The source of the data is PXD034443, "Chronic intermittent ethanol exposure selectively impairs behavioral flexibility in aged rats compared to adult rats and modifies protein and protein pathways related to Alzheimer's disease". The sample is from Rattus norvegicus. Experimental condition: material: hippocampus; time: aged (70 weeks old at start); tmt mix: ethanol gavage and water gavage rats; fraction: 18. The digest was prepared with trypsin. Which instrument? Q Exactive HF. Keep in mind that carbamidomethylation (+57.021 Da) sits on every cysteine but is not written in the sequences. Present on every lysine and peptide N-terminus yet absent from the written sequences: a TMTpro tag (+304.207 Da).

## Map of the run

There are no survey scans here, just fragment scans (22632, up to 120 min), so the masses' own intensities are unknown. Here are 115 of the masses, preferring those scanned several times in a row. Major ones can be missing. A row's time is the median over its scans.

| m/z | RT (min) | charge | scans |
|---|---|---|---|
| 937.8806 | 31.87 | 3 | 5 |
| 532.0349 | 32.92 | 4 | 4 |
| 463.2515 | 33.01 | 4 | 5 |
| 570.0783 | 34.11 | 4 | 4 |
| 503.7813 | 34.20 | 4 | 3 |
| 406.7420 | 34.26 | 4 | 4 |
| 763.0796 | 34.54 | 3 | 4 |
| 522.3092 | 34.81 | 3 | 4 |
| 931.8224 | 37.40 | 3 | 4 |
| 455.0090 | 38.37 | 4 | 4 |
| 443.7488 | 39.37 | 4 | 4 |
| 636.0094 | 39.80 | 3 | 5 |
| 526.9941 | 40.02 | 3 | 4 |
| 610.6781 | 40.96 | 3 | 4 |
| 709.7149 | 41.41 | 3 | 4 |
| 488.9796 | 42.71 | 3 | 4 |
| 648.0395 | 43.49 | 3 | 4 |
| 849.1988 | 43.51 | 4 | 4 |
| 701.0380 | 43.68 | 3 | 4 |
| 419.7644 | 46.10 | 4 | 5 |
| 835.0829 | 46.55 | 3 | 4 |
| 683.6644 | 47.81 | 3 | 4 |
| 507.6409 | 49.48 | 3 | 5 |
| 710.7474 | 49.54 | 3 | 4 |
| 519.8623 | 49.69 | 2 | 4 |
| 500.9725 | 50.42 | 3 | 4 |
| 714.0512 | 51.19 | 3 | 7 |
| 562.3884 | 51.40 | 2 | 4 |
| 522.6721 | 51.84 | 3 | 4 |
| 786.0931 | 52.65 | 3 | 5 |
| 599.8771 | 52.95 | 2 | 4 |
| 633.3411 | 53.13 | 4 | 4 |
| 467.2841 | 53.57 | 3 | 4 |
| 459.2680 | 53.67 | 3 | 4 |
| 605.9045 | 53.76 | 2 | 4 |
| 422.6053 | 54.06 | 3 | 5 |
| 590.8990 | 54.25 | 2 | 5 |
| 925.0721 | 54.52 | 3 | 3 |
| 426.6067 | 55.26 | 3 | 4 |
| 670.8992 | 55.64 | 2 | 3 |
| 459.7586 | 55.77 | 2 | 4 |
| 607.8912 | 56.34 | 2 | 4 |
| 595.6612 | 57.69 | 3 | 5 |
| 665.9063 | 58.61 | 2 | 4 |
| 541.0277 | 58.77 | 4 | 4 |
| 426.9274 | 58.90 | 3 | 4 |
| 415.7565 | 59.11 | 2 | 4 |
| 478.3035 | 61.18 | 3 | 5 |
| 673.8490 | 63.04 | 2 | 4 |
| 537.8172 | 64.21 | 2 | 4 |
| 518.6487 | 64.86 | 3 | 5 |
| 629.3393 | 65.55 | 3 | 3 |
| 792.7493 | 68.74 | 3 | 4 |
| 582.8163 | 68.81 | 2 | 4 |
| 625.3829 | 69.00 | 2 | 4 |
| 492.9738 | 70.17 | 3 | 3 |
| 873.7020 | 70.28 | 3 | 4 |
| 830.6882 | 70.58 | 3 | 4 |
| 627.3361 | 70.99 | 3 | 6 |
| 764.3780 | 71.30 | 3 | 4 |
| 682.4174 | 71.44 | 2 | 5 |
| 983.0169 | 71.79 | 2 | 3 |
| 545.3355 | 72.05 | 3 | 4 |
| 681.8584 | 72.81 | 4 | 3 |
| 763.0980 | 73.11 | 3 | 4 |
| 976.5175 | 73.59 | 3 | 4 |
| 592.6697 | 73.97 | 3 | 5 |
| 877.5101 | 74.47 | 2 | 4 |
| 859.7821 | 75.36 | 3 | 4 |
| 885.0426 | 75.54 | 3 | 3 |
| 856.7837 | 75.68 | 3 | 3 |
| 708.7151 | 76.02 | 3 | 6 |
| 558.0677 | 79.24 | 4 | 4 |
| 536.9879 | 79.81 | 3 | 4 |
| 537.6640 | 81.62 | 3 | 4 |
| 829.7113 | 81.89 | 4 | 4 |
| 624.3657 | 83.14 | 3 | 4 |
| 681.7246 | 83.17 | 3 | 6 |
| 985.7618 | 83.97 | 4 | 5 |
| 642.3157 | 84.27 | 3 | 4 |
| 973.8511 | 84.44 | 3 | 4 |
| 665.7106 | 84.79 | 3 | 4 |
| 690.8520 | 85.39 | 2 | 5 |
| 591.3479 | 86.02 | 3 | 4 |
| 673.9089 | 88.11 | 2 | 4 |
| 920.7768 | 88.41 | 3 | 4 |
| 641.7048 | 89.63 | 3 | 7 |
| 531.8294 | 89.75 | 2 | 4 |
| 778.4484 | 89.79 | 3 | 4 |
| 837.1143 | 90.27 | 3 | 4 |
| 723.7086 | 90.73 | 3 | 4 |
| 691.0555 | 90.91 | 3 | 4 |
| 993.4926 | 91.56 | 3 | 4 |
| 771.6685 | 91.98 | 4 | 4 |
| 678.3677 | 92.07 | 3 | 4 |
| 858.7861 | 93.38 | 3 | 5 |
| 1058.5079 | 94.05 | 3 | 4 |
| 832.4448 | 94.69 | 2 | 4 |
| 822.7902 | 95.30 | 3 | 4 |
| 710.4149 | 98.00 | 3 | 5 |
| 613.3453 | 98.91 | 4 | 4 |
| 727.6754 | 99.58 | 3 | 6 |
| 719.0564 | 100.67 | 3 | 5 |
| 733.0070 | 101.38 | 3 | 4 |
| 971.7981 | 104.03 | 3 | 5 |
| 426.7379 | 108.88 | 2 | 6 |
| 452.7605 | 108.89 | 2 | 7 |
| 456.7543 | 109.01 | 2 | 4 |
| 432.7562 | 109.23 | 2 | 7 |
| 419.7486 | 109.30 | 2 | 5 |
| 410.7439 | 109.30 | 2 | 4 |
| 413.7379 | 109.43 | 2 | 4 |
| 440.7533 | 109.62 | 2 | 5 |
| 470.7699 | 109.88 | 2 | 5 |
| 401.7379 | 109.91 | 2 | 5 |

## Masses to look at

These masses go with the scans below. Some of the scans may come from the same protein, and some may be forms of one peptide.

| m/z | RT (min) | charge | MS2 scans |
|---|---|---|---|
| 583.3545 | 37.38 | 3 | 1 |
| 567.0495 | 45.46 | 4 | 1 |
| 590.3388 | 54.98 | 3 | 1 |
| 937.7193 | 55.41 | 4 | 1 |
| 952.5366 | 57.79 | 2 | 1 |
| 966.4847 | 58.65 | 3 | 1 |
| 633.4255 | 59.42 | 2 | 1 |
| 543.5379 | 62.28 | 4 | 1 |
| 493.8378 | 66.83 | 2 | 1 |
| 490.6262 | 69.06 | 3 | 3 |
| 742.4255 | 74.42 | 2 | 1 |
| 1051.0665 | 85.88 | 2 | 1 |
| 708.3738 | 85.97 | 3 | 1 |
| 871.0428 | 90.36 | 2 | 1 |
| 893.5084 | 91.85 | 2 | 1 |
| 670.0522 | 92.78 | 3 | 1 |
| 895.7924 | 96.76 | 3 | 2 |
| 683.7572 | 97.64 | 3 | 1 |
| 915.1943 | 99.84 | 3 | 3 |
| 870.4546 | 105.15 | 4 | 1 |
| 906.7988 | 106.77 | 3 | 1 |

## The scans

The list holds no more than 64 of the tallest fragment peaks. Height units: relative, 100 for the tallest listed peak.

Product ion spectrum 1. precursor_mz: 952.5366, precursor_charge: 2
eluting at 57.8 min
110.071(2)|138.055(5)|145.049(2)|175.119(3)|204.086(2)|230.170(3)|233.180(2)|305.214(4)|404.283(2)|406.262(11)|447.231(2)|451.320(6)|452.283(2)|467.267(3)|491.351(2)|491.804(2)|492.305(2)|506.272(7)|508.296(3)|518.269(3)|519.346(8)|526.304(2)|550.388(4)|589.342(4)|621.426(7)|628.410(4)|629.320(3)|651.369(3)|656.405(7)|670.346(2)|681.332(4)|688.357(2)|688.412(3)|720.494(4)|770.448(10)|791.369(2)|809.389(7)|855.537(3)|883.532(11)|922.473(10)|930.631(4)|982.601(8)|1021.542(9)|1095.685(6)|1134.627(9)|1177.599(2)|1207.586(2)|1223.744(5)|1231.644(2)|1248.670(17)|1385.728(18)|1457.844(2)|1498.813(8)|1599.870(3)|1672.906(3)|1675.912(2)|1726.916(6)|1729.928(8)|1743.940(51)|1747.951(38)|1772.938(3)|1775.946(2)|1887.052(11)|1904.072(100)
Peptide call: TLHNLVIQYASQGR
Confidence: near certain, 99%
From: Kinesin light chain 1 (Klc1, P37285) (or a close relative)
Peak labels: y1 175.119, y4 447.231, y5 518.269, y6 681.332, y7 809.389, y8 922.473, y9 1021.542, y10 1134.627, y11 1248.670, y12 1385.728, y13 1498.813, b1 406.262, b2 519.346, b3 656.405, b4 770.448, b5 883.532, b6 982.601, b7 1095.685, b8 1223.744, b10 1457.844, y11-NH3 1231.644, a2 491.351, a3 628.410, a5 855.537, precursor 1904.072, immonium H 110.071, intact tag 305.214

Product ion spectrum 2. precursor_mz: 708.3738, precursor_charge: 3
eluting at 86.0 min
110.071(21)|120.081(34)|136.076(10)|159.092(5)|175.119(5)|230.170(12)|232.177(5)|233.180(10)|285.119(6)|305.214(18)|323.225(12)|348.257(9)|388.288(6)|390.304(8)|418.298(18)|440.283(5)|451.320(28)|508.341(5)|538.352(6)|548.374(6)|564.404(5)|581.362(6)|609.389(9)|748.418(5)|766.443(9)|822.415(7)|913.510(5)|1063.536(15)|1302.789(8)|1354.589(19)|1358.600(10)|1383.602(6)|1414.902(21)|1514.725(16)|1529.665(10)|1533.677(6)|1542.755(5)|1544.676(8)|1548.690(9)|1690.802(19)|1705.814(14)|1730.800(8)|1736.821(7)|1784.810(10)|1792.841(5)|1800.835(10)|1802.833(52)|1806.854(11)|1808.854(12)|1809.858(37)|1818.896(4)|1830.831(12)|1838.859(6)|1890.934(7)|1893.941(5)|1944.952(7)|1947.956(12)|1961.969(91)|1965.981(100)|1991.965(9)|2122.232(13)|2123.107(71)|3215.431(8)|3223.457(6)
Peptide call: IYANFFPYGDASK and a sodium ion in place of a proton (+21.982 Da), position not fixed by the fragments
Confidence: very likely, 90%
From: Neuron-specific calcium-binding protein hippocalcin (Hpca, P84076) (or a close relative)
Peak labels: y1 451.320, y2 538.352, y3 609.389, y7 1063.536, y11 1542.755, y12 1705.814, b1 418.298, b2 581.362, b4 766.443, b5 913.510, b10 1514.725, a1 390.304, precursor 2123.107, immonium F 120.081, immonium Y 136.076, intact tag 305.214

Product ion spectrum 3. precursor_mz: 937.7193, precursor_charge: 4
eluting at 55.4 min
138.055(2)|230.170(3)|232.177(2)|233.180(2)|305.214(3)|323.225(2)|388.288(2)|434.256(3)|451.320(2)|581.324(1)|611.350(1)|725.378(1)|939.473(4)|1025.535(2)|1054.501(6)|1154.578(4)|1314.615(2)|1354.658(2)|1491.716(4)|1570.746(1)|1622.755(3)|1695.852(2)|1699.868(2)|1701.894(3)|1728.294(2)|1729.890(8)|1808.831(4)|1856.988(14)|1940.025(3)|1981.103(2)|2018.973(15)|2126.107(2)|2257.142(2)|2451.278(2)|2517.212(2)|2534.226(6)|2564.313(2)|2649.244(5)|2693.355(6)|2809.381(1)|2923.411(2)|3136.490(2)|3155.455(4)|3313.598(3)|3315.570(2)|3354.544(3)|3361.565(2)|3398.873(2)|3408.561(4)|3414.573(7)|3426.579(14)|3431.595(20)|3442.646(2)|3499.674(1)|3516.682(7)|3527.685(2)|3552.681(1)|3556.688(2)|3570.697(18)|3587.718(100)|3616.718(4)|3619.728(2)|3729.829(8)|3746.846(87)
Peptide call: EFGSVDDENKPIWMHAEEREECK
Confidence: near certain, 99%
From: Kinesin light chain 1 (Klc1, P37285)
Peak labels: y1 451.320, y2 611.350, y5 1025.535, y6 1154.578, y8 1354.658, y9 1491.716, y10 1622.755, y11 1808.831, y13 2018.973, y14 2451.278, y17 2809.381, b1 434.256, b2 581.324, b4 725.378, b6 939.473, b7 1054.501, b10 1729.890, b12 1940.025, b13 2126.107, b14 2257.142, a10 1701.894, intact tag 305.214

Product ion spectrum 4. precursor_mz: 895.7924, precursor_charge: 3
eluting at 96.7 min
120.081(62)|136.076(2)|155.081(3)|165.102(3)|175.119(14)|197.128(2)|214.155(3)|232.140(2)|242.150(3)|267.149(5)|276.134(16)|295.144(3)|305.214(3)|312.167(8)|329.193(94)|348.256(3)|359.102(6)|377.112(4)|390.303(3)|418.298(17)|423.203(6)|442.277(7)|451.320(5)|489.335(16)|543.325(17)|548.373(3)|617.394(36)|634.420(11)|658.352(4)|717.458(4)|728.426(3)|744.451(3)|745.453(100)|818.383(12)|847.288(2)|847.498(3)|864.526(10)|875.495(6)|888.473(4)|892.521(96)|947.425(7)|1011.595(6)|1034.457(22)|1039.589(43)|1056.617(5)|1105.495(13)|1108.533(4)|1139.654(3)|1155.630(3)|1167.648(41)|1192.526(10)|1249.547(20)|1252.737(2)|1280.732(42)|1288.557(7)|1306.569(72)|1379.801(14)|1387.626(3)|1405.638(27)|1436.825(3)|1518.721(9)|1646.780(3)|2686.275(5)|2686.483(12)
Peptide call: IAQQFFQLVGGSASECDTIPGR
Confidence: near certain, 99%
From: Intraflagellar transport protein 56 (Ift56, Q5U2N8)
Peak labels: y1 175.119, y2 232.140, y3 329.193, y3 2+ 165.102, y4 442.277, y5 543.325, y6 658.352, y7 818.383, y8 947.425, y9 1034.457, y10 1105.495, y11 1192.526, y12 1249.547, y13 1306.569, y14 1405.638, y15 1518.721, y16 1646.780, b1 418.298, b2 489.335, b3 617.394, b4 745.453, b5 892.521, b6 1039.589, b7 1167.648, b8 1280.732, b9 1379.801, b10 1436.825, y3-NH3 312.167, y13-H2O 1288.557, y14-H2O 1387.626, b4-NH3 728.426, b5-NH3 875.495, a1 390.303, a4 717.458, a5 864.526, a6 1011.595, a7 1139.654, a8 1252.737, internal PG 155.081, internal QL-CO 214.155, internal QL 242.150, internal FF-CO 267.149, internal QF 276.134, internal FF 295.144, internal SEC-H2O 359.102, internal SEC 377.112, internal QFF 423.203, immonium F 120.081, intact tag 305.214

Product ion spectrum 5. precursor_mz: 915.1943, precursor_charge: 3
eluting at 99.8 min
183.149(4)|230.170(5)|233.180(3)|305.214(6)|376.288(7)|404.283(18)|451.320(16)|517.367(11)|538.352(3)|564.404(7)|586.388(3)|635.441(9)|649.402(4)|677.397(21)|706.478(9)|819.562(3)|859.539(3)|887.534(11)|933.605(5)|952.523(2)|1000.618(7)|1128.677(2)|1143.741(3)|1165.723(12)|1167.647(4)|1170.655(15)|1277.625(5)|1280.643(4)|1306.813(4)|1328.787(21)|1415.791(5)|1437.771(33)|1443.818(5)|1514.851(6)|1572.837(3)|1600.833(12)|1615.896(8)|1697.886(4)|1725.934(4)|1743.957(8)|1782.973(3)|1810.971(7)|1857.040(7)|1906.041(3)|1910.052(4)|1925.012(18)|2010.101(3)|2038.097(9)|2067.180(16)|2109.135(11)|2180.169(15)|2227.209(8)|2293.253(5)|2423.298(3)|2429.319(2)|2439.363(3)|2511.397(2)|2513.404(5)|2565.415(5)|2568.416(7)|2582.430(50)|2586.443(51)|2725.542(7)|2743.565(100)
Peptide call: VLCPIIQTADYPINLAAIK + a sodium ion in place of a proton (+21.982 Da) (site open)
Confidence: very likely, 90%
From: CLIP-associating protein 2 (Clasp2, Q99JD4)
Peak labels: y1 451.320, y2 564.404, y3 635.441, y4 706.478, y5 819.562, y6 933.605, y8 1143.741, y9 1306.813, y10 1443.818, y11 1514.851, y12 1615.896, y13 1743.957, y14 1857.040, y16 2067.180, y17 2227.209, y18 2+ 1170.655, b1 404.283, b2 517.367, b3 677.397, b5 887.534, b6 1000.618, b7 1128.677, b10 1437.771, b11 1600.833, b12 1697.886, b13 1810.971, b14 1925.012, b15 2038.097, b16 2109.135, b17 2180.169, b18 2293.253, y13-H2O 1725.934, a1 376.288, a3 649.402, a5 859.539, a11 1572.837, a13 1782.973, a15 2010.101, precursor 2743.565, intact tag 305.214

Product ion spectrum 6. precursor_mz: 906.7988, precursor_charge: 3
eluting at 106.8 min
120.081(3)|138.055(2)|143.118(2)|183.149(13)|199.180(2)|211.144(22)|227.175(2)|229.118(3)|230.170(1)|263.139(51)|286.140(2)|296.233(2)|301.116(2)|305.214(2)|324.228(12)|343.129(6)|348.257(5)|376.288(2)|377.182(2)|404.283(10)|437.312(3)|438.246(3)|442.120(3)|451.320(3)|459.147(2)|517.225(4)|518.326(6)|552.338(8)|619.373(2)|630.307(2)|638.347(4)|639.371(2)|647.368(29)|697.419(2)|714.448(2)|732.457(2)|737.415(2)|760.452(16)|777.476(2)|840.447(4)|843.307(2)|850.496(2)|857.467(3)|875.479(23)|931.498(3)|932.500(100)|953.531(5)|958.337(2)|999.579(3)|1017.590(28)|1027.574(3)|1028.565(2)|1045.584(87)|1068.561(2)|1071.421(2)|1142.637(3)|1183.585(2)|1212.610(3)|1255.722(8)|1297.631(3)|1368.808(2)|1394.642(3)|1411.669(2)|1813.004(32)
Peptide call: VNELDGIPLILDSSNIDDNNPF
Confidence: near certain, 99%
From: Ataxin-10 (Atxn10, Q9ER24)
Peak labels: y2 263.139, y3 377.182, b1 404.283, b2 518.326, b3 647.368, b4 760.452, b5 875.479, b6 932.500, b7 1045.584, b8 1142.637, b9 1255.722, b10 1368.808, b5-H2O 857.467, b7-H2O 1027.574, b7-NH3 1028.565, a1 376.288, a3 619.373, a4 732.457, a7 1017.590, internal IP-CO 183.149, internal LI-CO 199.180, internal IP 211.144, internal LI 227.175, internal LD 229.118, internal LDG 286.140, internal IPL 324.228, internal IPLI 437.312, internal DDNN 459.147, internal PLILD 552.338, internal PLILDS 639.371, immonium F 120.081, intact tag 305.214

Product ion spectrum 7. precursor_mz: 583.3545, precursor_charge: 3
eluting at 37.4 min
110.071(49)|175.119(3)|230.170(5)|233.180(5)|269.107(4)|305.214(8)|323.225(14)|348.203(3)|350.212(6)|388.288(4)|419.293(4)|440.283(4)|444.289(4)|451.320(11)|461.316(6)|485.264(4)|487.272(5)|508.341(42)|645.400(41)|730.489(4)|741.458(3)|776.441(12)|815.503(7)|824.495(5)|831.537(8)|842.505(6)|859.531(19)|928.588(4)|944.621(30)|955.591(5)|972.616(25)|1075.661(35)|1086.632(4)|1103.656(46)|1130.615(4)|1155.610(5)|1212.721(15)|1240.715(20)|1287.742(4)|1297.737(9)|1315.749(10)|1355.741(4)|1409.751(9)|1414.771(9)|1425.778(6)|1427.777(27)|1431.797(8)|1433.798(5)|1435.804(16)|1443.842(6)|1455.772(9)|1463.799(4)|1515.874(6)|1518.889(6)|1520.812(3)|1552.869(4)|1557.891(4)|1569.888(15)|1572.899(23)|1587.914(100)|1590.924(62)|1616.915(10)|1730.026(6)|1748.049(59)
Peptide call: RPSLTIMHGK
Confidence: near certain, 99%
From: Syntaxin binding protein 5L (Stxbp5l, D3ZU84)
Peak labels: y1 451.320, y2 508.341, y4 776.441, y9 1287.742, b1 461.316, b3 645.400, b5 859.531, b6 972.616, b7 1103.656, b8 1240.715, b9 1297.737, y6-NH3 2+ 487.272, b4-NH3 741.458, b5-NH3 842.505, b6-NH3 955.591, b7-NH3 1086.632, a5 831.537, a6 944.621, a7 1075.661, a8 1212.721, precursor 1748.049, immonium H 110.071, intact tag 305.214

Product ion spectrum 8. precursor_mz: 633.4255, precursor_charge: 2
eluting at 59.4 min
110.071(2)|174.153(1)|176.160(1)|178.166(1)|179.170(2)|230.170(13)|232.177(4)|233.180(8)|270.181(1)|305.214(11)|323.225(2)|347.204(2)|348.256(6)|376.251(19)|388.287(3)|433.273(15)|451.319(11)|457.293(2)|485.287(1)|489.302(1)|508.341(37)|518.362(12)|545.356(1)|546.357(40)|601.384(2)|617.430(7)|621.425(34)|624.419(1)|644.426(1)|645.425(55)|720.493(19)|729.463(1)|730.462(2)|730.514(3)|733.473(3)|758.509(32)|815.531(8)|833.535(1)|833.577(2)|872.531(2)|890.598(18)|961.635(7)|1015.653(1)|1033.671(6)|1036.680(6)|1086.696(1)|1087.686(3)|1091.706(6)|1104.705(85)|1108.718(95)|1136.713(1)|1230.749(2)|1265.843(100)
Peptide call: AGLVIGK
Confidence: near certain, 99%
From: Far upstream element-binding protein 2 (Khsrp, Q99PF5) (or a close relative)
Peak labels: y1 451.319, y2 508.341, y3 621.425, y4 720.493, y5 833.577, y6 890.598, b1 376.251, b2 433.273, b3 546.357, b4 645.425, b5 758.509, b6 815.531, a1 348.256, a3 518.362, a4 617.430, a5 730.514, precursor-H2O 2+ 624.419, precursor 1265.843, internal GLV 270.181, intact tag 305.214

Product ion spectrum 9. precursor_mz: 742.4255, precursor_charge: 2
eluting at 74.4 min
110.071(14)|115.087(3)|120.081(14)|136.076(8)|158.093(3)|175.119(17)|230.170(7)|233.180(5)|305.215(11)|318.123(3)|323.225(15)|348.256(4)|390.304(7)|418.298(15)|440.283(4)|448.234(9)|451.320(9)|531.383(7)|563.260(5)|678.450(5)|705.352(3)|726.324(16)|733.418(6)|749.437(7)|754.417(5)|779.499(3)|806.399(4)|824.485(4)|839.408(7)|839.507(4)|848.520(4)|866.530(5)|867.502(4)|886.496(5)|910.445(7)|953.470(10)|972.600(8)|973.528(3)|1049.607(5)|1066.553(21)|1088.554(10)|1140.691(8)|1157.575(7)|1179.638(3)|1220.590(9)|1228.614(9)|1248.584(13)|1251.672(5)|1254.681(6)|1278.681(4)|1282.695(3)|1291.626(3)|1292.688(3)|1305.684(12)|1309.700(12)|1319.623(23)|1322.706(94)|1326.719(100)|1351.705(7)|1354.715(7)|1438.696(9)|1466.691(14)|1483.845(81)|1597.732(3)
Peptide call: ILFTSLNSER
Confidence: near certain, 99%
From: Ataxin-10 (Atxn10, Q9ER24)
Peak labels: y1 175.119, y6 705.352, y7 806.399, y8 953.470, y9 1066.553, b1 418.298, b2 531.383, b3 678.450, b4 779.499, b5 866.530, y1-NH3 158.093, b5-H2O 848.520, a1 390.304, precursor-H2O 2+ 733.418, precursor 1483.845, immonium F 120.081, intact tag 305.215

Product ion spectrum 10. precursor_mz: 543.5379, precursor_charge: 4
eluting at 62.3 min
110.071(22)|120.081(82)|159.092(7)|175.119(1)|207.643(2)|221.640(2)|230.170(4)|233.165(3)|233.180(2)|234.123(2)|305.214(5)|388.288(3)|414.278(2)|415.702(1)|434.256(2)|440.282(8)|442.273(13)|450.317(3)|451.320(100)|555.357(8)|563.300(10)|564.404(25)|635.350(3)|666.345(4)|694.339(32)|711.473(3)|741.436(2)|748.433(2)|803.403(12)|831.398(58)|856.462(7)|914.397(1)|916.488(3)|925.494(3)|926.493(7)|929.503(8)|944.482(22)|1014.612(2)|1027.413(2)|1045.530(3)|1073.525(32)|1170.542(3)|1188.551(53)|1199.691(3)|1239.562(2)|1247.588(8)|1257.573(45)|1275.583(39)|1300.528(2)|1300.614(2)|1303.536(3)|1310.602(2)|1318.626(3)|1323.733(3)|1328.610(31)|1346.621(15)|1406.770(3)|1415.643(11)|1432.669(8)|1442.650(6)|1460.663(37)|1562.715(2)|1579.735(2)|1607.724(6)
Peptide call: EEMHLEDSANFIK
Confidence: near certain, 99%
From: Sarcoplasmic/endoplasmic reticulum calcium ATPase 2 (Atp2a2, P11507)
Peak labels: y1 451.320, y2 564.404, y3 711.473, b1 434.256, b2 563.300, b3 694.339, b4 831.398, b5 944.482, b6 1073.525, b7 1188.551, b8 1275.583, b9 1346.621, b10 1460.663, b11 1607.724, b7-H2O 1170.542, b8-H2O 1257.573, b9-H2O 1328.610, b10-H2O 1442.650, a3 666.345, a4 803.403, a5 916.488, a6 1045.530, a8 1247.588, a9 1318.626, a10 1432.669, a11 1579.735, immonium H 110.071, immonium F 120.081, intact tag 305.214

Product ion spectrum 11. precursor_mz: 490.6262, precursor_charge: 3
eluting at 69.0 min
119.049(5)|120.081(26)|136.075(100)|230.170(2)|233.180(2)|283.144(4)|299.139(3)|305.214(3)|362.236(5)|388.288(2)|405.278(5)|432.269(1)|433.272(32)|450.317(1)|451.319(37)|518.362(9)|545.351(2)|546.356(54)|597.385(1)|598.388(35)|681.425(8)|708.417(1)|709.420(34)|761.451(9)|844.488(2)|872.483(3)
Peptide call: GAIYYFK
Confidence: near certain, 99%
From: Sarcoplasmic/endoplasmic reticulum calcium ATPase 2 (Atp2a2, P11507) (or a close relative)
Peak labels: y1 451.319, y2 598.388, y3 761.451, b1 362.236, b2 433.272, b3 546.356, b4 709.420, b5 872.483, a2 405.278, a3 518.362, a4 681.425, a5 844.488, immonium F 120.081, immonium Y 136.075, intact tag 305.214

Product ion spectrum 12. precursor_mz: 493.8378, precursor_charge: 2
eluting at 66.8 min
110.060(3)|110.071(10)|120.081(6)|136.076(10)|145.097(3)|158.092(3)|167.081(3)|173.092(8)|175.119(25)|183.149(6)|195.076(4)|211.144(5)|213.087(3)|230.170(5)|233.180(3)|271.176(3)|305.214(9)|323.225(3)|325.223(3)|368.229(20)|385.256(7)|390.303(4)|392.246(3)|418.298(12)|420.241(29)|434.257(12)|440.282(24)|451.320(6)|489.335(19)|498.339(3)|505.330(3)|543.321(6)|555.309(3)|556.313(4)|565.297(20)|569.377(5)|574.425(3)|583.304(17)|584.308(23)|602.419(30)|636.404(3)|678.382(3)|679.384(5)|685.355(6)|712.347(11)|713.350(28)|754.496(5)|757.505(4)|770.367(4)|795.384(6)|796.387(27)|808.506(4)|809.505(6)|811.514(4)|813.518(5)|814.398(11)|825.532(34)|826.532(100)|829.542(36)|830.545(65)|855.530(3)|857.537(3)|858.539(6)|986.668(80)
Peptide call: none found

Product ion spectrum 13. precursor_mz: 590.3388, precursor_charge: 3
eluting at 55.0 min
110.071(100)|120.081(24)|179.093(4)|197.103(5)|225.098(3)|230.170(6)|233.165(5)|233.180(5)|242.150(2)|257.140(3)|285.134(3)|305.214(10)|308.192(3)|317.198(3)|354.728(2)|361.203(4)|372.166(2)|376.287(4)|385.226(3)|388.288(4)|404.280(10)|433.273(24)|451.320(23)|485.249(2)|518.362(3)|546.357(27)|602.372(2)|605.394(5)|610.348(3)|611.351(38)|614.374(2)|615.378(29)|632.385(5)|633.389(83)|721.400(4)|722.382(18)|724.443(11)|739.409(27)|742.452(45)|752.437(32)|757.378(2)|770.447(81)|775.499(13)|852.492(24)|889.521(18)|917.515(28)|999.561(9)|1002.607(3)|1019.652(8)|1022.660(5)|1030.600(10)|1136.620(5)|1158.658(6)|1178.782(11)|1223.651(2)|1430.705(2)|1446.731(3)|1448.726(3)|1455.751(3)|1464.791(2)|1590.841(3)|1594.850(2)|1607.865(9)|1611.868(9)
Peptide call: QLSHFLQCK
Confidence: near certain, 99%
From: Sarcoplasmic/endoplasmic reticulum calcium ATPase 2 (Atp2a2, P11507)
Peak labels: y1 451.320, y2 611.351, y3 739.409, y4 852.492, y5 999.561, y6 1136.620, y7 1223.651, b1 433.273, b2 546.357, b3 633.389, b4 770.447, b5 917.515, b6 1030.600, b7 1158.658, y3-H2O 721.400, y3-NH3 722.382, b3-H2O 615.378, b4-H2O 752.437, a2 518.362, a3 605.394, a4 742.452, a5 889.521, a6 1002.607, internal SH-CO 197.103, internal SH 225.098, internal LQ 242.150, internal HF-CO 257.140, internal HF 285.134, internal SHF 372.166, internal LSHF 485.249, immonium H 110.071, immonium F 120.081, intact tag 305.214

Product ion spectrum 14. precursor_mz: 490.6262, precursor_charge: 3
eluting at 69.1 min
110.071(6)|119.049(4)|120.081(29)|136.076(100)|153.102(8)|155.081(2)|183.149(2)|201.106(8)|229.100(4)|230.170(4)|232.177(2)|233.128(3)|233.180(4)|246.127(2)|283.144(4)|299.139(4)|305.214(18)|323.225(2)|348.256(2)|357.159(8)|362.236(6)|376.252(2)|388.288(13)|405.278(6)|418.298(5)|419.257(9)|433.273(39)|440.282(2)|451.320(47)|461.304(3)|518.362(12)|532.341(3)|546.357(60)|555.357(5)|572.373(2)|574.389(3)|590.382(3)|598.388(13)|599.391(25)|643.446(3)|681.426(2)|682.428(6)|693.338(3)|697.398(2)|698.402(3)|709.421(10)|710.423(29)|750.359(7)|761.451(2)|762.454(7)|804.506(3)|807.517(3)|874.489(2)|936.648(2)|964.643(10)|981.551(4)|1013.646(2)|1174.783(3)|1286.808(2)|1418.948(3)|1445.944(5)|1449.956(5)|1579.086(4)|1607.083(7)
Same precursor as scan 11 and at about the same time. The peaks in common include scan 11's b1, b2, b3, b4, y1, y2 and y3.
Peptide call: GAIYYFK
Confidence: near certain, 99%
From: Sarcoplasmic/endoplasmic reticulum calcium ATPase 2 (Atp2a2, P11507) (or a close relative)
Peak labels: y1 451.320, y2 598.388, y3 761.451, b1 362.236, b2 433.273, b3 546.357, b4 709.421, a2 405.278, a3 518.362, a4 681.426, immonium F 120.081, immonium Y 136.076, intact tag 305.214

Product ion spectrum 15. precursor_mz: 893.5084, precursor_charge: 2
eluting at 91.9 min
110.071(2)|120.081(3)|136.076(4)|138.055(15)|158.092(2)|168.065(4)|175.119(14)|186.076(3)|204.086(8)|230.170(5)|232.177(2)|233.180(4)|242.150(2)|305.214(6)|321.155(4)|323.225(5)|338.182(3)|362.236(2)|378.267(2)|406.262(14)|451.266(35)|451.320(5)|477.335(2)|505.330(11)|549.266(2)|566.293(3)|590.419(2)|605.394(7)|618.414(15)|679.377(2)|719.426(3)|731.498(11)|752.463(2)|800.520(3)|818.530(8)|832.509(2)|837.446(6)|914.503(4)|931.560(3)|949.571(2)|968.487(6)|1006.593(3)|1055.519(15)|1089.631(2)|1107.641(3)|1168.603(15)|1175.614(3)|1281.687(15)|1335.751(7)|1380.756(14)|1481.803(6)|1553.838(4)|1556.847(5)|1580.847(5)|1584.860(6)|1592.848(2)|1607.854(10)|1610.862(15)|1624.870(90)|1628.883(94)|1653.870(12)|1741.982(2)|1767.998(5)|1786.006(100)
Peptide call: TVLLSMGTIDLYR
Confidence: near certain, 99%
From: Syntaxin binding protein 5L (Stxbp5l, D3ZU84)
Peak labels: y1 175.119, y2 338.182, y3 451.266, y4 566.293, y5 679.377, y7 837.446, y8 968.487, y9 1055.519, y10 1168.603, y11 1281.687, y12 1380.756, b1 406.262, b2 505.330, b3 618.414, b4 731.498, b5 818.530, b6 949.571, b7 1006.593, b8 1107.641, b10 1335.751, y1-NH3 158.092, y2-NH3 321.155, y4-NH3 549.266, b5-H2O 800.520, b6-H2O 931.560, b8-H2O 1089.631, a1 378.267, a2 477.335, a3 590.419, precursor 1786.006, immonium Y 136.076, intact tag 305.214

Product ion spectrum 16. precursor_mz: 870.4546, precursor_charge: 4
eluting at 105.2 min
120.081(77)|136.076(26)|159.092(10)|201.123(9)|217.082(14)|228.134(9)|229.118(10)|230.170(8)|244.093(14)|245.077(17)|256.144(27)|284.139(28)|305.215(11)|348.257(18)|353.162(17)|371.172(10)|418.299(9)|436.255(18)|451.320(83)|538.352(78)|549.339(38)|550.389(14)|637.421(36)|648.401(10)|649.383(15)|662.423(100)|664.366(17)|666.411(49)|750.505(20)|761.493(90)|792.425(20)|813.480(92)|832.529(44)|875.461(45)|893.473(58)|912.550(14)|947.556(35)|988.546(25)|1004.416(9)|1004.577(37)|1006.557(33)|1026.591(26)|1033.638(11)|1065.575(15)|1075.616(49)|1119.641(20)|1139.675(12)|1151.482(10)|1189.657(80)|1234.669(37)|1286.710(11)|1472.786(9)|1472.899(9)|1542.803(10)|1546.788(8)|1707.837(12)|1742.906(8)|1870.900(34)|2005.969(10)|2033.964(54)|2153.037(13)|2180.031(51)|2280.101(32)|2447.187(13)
Peptide call: MLIVADGANPWSISSCDAFLNVFQSK
Confidence: near certain, 99%
From: Disco-interacting protein 2 homolog C (Dip2c, D3ZZB0)
Peak labels: y1 451.320, y2 538.352, y3 666.411, y4 813.480, y5 912.550, y6 1026.591, y7 1139.675, b1 436.255, b2 549.339, b3 662.423, b4 761.493, b5 832.529, b6 947.556, b7 1004.577, b8 1075.616, b9 1189.657, b10 1286.710, b11 1472.786, y3-H2O 648.401, y3-NH3 649.383, b12-NH3 1542.803, b14-NH3 1742.906, internal SI 201.123, internal LN 228.134, internal ADG 244.093, internal PW-CO 256.144, internal PW 284.139, internal PWS-H2O 353.162, internal PWS 371.172, immonium F 120.081, immonium W 159.092, intact tag 305.215

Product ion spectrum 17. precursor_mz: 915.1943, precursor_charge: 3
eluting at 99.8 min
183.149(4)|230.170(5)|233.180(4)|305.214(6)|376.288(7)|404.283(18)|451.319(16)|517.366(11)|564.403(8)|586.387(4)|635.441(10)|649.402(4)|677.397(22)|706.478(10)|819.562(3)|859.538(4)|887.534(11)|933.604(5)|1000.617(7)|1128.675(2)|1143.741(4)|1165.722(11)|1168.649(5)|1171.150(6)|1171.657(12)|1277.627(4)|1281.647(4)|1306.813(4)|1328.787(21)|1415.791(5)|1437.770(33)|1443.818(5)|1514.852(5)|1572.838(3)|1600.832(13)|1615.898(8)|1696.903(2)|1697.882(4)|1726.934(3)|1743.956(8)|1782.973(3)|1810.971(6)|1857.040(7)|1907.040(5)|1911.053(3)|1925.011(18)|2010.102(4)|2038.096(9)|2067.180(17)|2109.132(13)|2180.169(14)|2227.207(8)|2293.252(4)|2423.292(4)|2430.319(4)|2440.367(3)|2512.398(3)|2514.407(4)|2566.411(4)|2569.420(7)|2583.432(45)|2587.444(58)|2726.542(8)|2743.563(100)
Same precursor as scan 5 and at about the same time. The peaks in common include scan 5's y9, y10, y11, y12, y13, y14, y16 and y17.
Peptide call: VLCPIIQTADYPINLAAIK plus a sodium ion in place of a proton (+21.982 Da), site not determined
Confidence: very likely, 90%
From: CLIP-associating protein 2 (Clasp2, Q99JD4)
Peak labels: y1 451.319, y2 564.403, y3 635.441, y4 706.478, y5 819.562, y6 933.604, y8 1143.741, y9 1306.813, y10 1443.818, y11 1514.852, y12 1615.898, y13 1743.956, y14 1857.040, y16 2067.180, y17 2227.207, b1 404.283, b2 517.366, b3 677.397, b5 887.534, b6 1000.617, b7 1128.675, b10 1437.770, b11 1600.832, b12 1697.882, b13 1810.971, b14 1925.011, b15 2038.096, b16 2109.132, b17 2180.169, b18 2293.252, y13-NH3 1726.934, a1 376.288, a3 649.402, a5 859.538, a11 1572.838, a13 1782.973, a15 2010.102, precursor 2743.563, intact tag 305.214

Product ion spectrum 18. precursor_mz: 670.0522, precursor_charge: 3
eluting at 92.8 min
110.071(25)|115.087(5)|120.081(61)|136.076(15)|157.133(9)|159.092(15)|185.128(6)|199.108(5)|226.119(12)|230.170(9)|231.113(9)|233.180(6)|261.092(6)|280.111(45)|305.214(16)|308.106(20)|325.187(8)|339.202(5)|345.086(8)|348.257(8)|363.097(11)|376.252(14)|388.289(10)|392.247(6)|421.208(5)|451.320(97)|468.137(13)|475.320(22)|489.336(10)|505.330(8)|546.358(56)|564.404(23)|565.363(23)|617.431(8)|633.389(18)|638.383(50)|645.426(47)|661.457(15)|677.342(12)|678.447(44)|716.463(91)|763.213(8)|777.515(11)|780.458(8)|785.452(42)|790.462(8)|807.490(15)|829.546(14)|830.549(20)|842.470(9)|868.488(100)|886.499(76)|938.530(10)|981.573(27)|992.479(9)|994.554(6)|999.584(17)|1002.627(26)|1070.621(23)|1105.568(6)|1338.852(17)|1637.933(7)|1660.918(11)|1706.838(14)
Peptide call: GIYFTLAMENIK
Confidence: near certain, 99%
From: VPS10 domain-containing receptor SorCS3 (Sorcs3, D4A2I9)
Peak labels: y1 451.320, y2 564.404, y3 678.447, y4 807.490, y5 938.530, b2 475.320, b3 638.383, b4 785.452, b5 886.499, b6 999.584, b7 1070.621, y4-NH3 790.462, b5-H2O 868.488, b6-H2O 981.573, internal LA-CO 157.133, internal LA 185.128, internal ME 261.092, immonium F 120.081, immonium Y 136.076, intact tag 305.214

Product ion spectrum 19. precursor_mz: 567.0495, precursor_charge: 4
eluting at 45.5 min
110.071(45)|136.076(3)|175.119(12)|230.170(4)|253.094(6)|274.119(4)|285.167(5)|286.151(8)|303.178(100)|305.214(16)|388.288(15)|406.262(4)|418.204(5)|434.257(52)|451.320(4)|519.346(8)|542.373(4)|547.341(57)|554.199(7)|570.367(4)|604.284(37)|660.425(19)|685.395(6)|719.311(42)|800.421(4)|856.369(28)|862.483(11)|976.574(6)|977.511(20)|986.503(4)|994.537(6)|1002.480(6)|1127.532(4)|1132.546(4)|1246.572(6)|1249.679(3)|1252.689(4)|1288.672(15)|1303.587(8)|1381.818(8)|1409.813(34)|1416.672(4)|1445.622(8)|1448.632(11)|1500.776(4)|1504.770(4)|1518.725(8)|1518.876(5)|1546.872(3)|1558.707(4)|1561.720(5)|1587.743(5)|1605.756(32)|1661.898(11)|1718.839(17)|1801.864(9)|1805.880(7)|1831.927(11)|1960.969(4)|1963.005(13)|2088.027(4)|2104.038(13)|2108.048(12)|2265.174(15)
Peptide call: EILSDDKHDWDQR
Confidence: near certain, 99%
From: CLIP-associating protein 2 (Clasp2, Q99JD4)
Peak labels: y1 175.119, y2 303.178, y3 418.204, y4 604.284, y5 719.311, y6 856.369, y7 1288.672, y9 1518.725, y10 1605.756, y11 1718.839, y12 1831.927, b1 434.257, b2 547.341, b3 660.425, b5 862.483, b6 977.511, b7 1409.813, b8 1546.872, b9 1661.898, b11 1963.005, y2-H2O 285.167, y2-NH3 286.151, y10-H2O 1587.743, a1 406.262, a2 519.346, a7 1381.818, a8 1518.876, precursor 2265.174, internal HD 253.094, internal KH-CO 542.373, internal HDWD 554.199, internal KH 570.367, internal DKH 685.395, internal DDKH 800.421, immonium H 110.071, intact tag 305.214

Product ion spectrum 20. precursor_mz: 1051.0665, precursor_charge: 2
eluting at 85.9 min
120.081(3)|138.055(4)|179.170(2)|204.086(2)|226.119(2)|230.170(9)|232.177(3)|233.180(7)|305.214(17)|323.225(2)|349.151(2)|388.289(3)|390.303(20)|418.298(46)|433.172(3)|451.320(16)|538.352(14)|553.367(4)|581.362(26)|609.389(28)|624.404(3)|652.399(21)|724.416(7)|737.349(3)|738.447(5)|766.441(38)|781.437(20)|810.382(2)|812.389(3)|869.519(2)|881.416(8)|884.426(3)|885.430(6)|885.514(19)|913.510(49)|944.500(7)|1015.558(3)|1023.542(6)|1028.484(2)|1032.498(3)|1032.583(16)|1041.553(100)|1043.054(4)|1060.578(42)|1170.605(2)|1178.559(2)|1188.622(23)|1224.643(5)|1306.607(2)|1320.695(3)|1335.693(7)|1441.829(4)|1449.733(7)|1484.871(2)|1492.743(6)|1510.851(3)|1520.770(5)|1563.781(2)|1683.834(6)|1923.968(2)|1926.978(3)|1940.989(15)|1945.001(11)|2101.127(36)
Relative to scan 2, the neutral mass is about 21.98 Da lighter. Recurring here: scan 2's b1, b2, b4, b5, y1, y2 and y3. Shifted by that mass: scan 2's b10 to 1492.743, y7 to 1041.553, y11 to 1520.770, y12 to 1683.834.
Peptide call: IYANFFPYGDASK
Confidence: near certain, 99%
From: Neuron-specific calcium-binding protein hippocalcin (Hpca, P84076) (or a close relative)
Peak labels: y1 451.320, y2 538.352, y3 609.389, y4 724.416, y5 781.437, y6 944.500, y7 1041.553, y8 1188.622, y9 1335.693, y10 1449.733, y11 1520.770, y12 1683.834, b1 418.298, b2 581.362, b3 652.399, b4 766.441, b5 913.510, b6 1060.578, b8 1320.695, b10 1492.743, b11 1563.781, y7-H2O 1023.542, y8-H2O 1170.605, a1 390.303, a2 553.367, a3 624.404, a4 738.447, a5 885.514, a6 1032.583, precursor 2101.127, internal YAN 349.151, internal PYGD 433.172, immonium F 120.081, intact tag 305.214

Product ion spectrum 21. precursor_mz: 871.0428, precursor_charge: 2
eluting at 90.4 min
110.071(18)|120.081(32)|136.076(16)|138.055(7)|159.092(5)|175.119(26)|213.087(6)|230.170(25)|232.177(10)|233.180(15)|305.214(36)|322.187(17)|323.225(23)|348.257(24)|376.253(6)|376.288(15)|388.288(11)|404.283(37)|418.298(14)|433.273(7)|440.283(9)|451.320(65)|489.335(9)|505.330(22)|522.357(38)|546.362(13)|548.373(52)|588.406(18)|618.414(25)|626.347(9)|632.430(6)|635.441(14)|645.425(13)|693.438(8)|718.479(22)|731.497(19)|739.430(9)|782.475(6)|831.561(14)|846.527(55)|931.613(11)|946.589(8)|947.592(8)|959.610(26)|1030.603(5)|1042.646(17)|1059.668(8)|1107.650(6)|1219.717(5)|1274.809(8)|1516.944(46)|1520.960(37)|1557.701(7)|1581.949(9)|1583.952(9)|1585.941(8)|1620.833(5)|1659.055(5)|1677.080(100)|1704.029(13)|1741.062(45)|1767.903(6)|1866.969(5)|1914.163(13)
Peptide call: VTLLDIM[Oxidation]IAK
Confidence: near certain, 99%
From: Ataxin-10 (Atxn10, Q9ER24)
Peak labels: y1 451.320, y2 522.357, y3 635.441, y4 782.475, b1 404.283, b2 505.330, b3 618.414, b4 731.497, b5 846.527, b6 959.610, y4-CH4SO 718.479, y5-CH4SO 831.561, y6-CH4SO 946.589, y7-CH4SO 1059.668, b7-CH4SO 1042.646, a1 376.288, a6 931.613, intact tag 305.214, y6-CH4SO iso1 947.592

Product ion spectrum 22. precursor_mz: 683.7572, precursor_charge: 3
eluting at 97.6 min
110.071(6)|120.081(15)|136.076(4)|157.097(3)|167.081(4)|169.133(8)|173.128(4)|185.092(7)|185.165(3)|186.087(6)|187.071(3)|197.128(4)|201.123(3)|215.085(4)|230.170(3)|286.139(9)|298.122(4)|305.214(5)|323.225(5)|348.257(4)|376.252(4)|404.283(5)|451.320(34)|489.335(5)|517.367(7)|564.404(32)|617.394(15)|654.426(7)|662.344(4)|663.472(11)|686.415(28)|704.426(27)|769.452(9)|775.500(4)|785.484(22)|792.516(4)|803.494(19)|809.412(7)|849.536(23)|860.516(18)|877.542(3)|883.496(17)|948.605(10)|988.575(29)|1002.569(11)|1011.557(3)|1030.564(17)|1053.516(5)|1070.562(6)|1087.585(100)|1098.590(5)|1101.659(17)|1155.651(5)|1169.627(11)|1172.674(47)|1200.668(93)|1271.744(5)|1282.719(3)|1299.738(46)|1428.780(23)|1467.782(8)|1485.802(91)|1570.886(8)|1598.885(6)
Peptide call: ALQSVGQIVGEVLK
Confidence: near certain, 99%
From: 26S proteasome regulatory subunit 10B (Psmc6, A6KDZ6)
Peak labels: y1 451.320, y2 564.404, y3 663.472, y4 792.516, y5 849.536, y6 948.605, b1 376.252, b2 489.335, b3 617.394, b4 704.426, b5 803.494, b6 860.516, b7 988.575, b8 1101.659, b4-H2O 686.415, b5-H2O 785.484, a1 348.257, a5 775.500, internal VGE 286.139, intact tag 305.214

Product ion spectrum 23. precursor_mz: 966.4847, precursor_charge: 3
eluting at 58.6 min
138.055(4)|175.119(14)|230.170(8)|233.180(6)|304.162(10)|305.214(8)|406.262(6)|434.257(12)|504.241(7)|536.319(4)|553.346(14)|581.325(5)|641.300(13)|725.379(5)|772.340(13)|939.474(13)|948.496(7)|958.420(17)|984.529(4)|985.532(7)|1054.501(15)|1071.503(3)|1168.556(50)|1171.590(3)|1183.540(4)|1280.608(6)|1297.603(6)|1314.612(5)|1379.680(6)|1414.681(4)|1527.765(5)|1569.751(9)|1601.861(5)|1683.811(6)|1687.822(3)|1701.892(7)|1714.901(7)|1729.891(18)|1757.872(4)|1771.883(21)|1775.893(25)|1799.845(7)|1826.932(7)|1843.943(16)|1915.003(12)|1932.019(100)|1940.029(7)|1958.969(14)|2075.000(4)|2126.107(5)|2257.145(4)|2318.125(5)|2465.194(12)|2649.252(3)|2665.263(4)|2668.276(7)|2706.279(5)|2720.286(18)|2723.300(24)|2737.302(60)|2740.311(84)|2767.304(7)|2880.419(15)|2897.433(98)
Relative to scan 3, the neutral mass is about 850.42 Da lighter. The peaks in common include that scan's b2, b4, b6, b7, b10, b12, b13 and b14. Shifted by that mass: that scan's y5 to 175.119 (y1 here), y6 to 304.162 (y2 here), y8 to 504.241 (y4 here), y9 to 641.300 (y5 here), y10 to 772.340 (y6 here).
Peptide call: EFGSVDDENKPIWMHAEER
Confidence: near certain, 99%
From: Kinesin light chain 1 (Klc1, P37285)
Peak labels: y1 175.119, y2 304.162, y4 504.241, y5 641.300, y6 772.340, y7 958.420, y8 1071.503, y9 1168.556, y11 1714.901, y12 1843.943, y13 1958.969, b1 434.257, b2 581.325, b4 725.379, b6 939.474, b7 1054.501, b8 1183.540, b10 1729.891, b11 1826.932, b12 1940.029, b13 2126.107, b14 2257.145, b18-NH3 2706.279, a1 406.262, a10 1701.892, precursor 2897.433, intact tag 305.214
Likely also present: TLNEADCATVPPAIR (2+), giving y5 553.346, b6 948.496, y9 984.529, b9 1280.608, b10 1379.680

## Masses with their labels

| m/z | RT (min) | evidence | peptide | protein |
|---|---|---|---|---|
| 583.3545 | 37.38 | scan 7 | RPSLTIMHGK | Stxbp5l |
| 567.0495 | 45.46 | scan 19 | EILSDDKHDWDQR | Clasp2 |
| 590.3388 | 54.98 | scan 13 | QLSHFLQCK | Atp2a2 |
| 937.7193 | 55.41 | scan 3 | EFGSVDDENKPIWMHAEEREECK | Klc1 |
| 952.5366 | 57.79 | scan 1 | TLHNLVIQYASQGR | Klc1 (or a close relative) |
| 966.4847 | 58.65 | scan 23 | EFGSVDDENKPIWMHAEER | Klc1 |
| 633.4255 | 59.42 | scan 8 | AGLVIGK | Khsrp (or a close relative) |
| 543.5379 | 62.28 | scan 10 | EEMHLEDSANFIK | Atp2a2 |
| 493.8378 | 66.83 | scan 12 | no label | - |
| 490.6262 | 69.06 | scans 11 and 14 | GAIYYFK | Atp2a2 (or a close relative) |
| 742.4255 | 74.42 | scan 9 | ILFTSLNSER | Atxn10 |
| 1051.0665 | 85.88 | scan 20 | IYANFFPYGDASK | Hpca (or a close relative) |
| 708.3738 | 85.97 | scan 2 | IYANFFPYGDASK, carrying a sodium ion in place of a proton (+21.982 Da) at an undetermined site | Hpca (or a close relative) |
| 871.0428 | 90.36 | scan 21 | VTLLDIM[Oxidation]IAK | Atxn10 |
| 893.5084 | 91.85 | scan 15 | TVLLSMGTIDLYR | Stxbp5l |
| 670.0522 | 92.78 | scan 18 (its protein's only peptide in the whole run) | GIYFTLAMENIK | Sorcs3 (rests on one peptide) |
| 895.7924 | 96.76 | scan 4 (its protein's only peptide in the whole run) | IAQQFFQLVGGSASECDTIPGR | Ift56 (rests on one peptide) |
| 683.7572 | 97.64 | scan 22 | ALQSVGQIVGEVLK | Psmc6 |
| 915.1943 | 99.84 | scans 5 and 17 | VLCPIIQTADYPINLAAIK with a sodium ion in place of a proton (+21.982 Da) (unlocalised) | Clasp2 |
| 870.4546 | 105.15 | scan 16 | MLIVADGANPWSISSCDAFLNVFQSK | Dip2c |
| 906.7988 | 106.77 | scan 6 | VNELDGIPLILDSSNIDDNNPF | Atxn10 |

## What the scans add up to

- Scans 1, 3 and 23: 3 peptides of Kinesin light chain 1 (Klc1, P37285). These scans cover residues 215-228 and 415-437 of its 560 residues. 1 of the peptides could also come from a close relative.
- Scans 5, 17 and 19: 2 peptides of CLIP-associating protein 2 (Clasp2, Q99JD4). These scans cover residues 103-115 and 1174-1192 of its 1286 residues.
- Scans 6, 9 and 21: 3 peptides of Ataxin-10 (Atxn10, Q9ER24). These scans cover residues 180-189, 244-253 and 392-413 of its 475 residues.
- Scans 7 and 15: 2 peptides of Syntaxin binding protein 5L (Stxbp5l, D3ZU84). These scans cover residues 336-345 and 670-682 of its 1185 residues.
- Scans 10, 11, 13 and 14: 3 peptides of Sarcoplasmic/endoplasmic reticulum calcium ATPase 2 (Atp2a2, P11507). These scans cover residues 291-297, 573-585 and 868-876 of its 1043 residues. 1 of the peptides could also come from a close relative.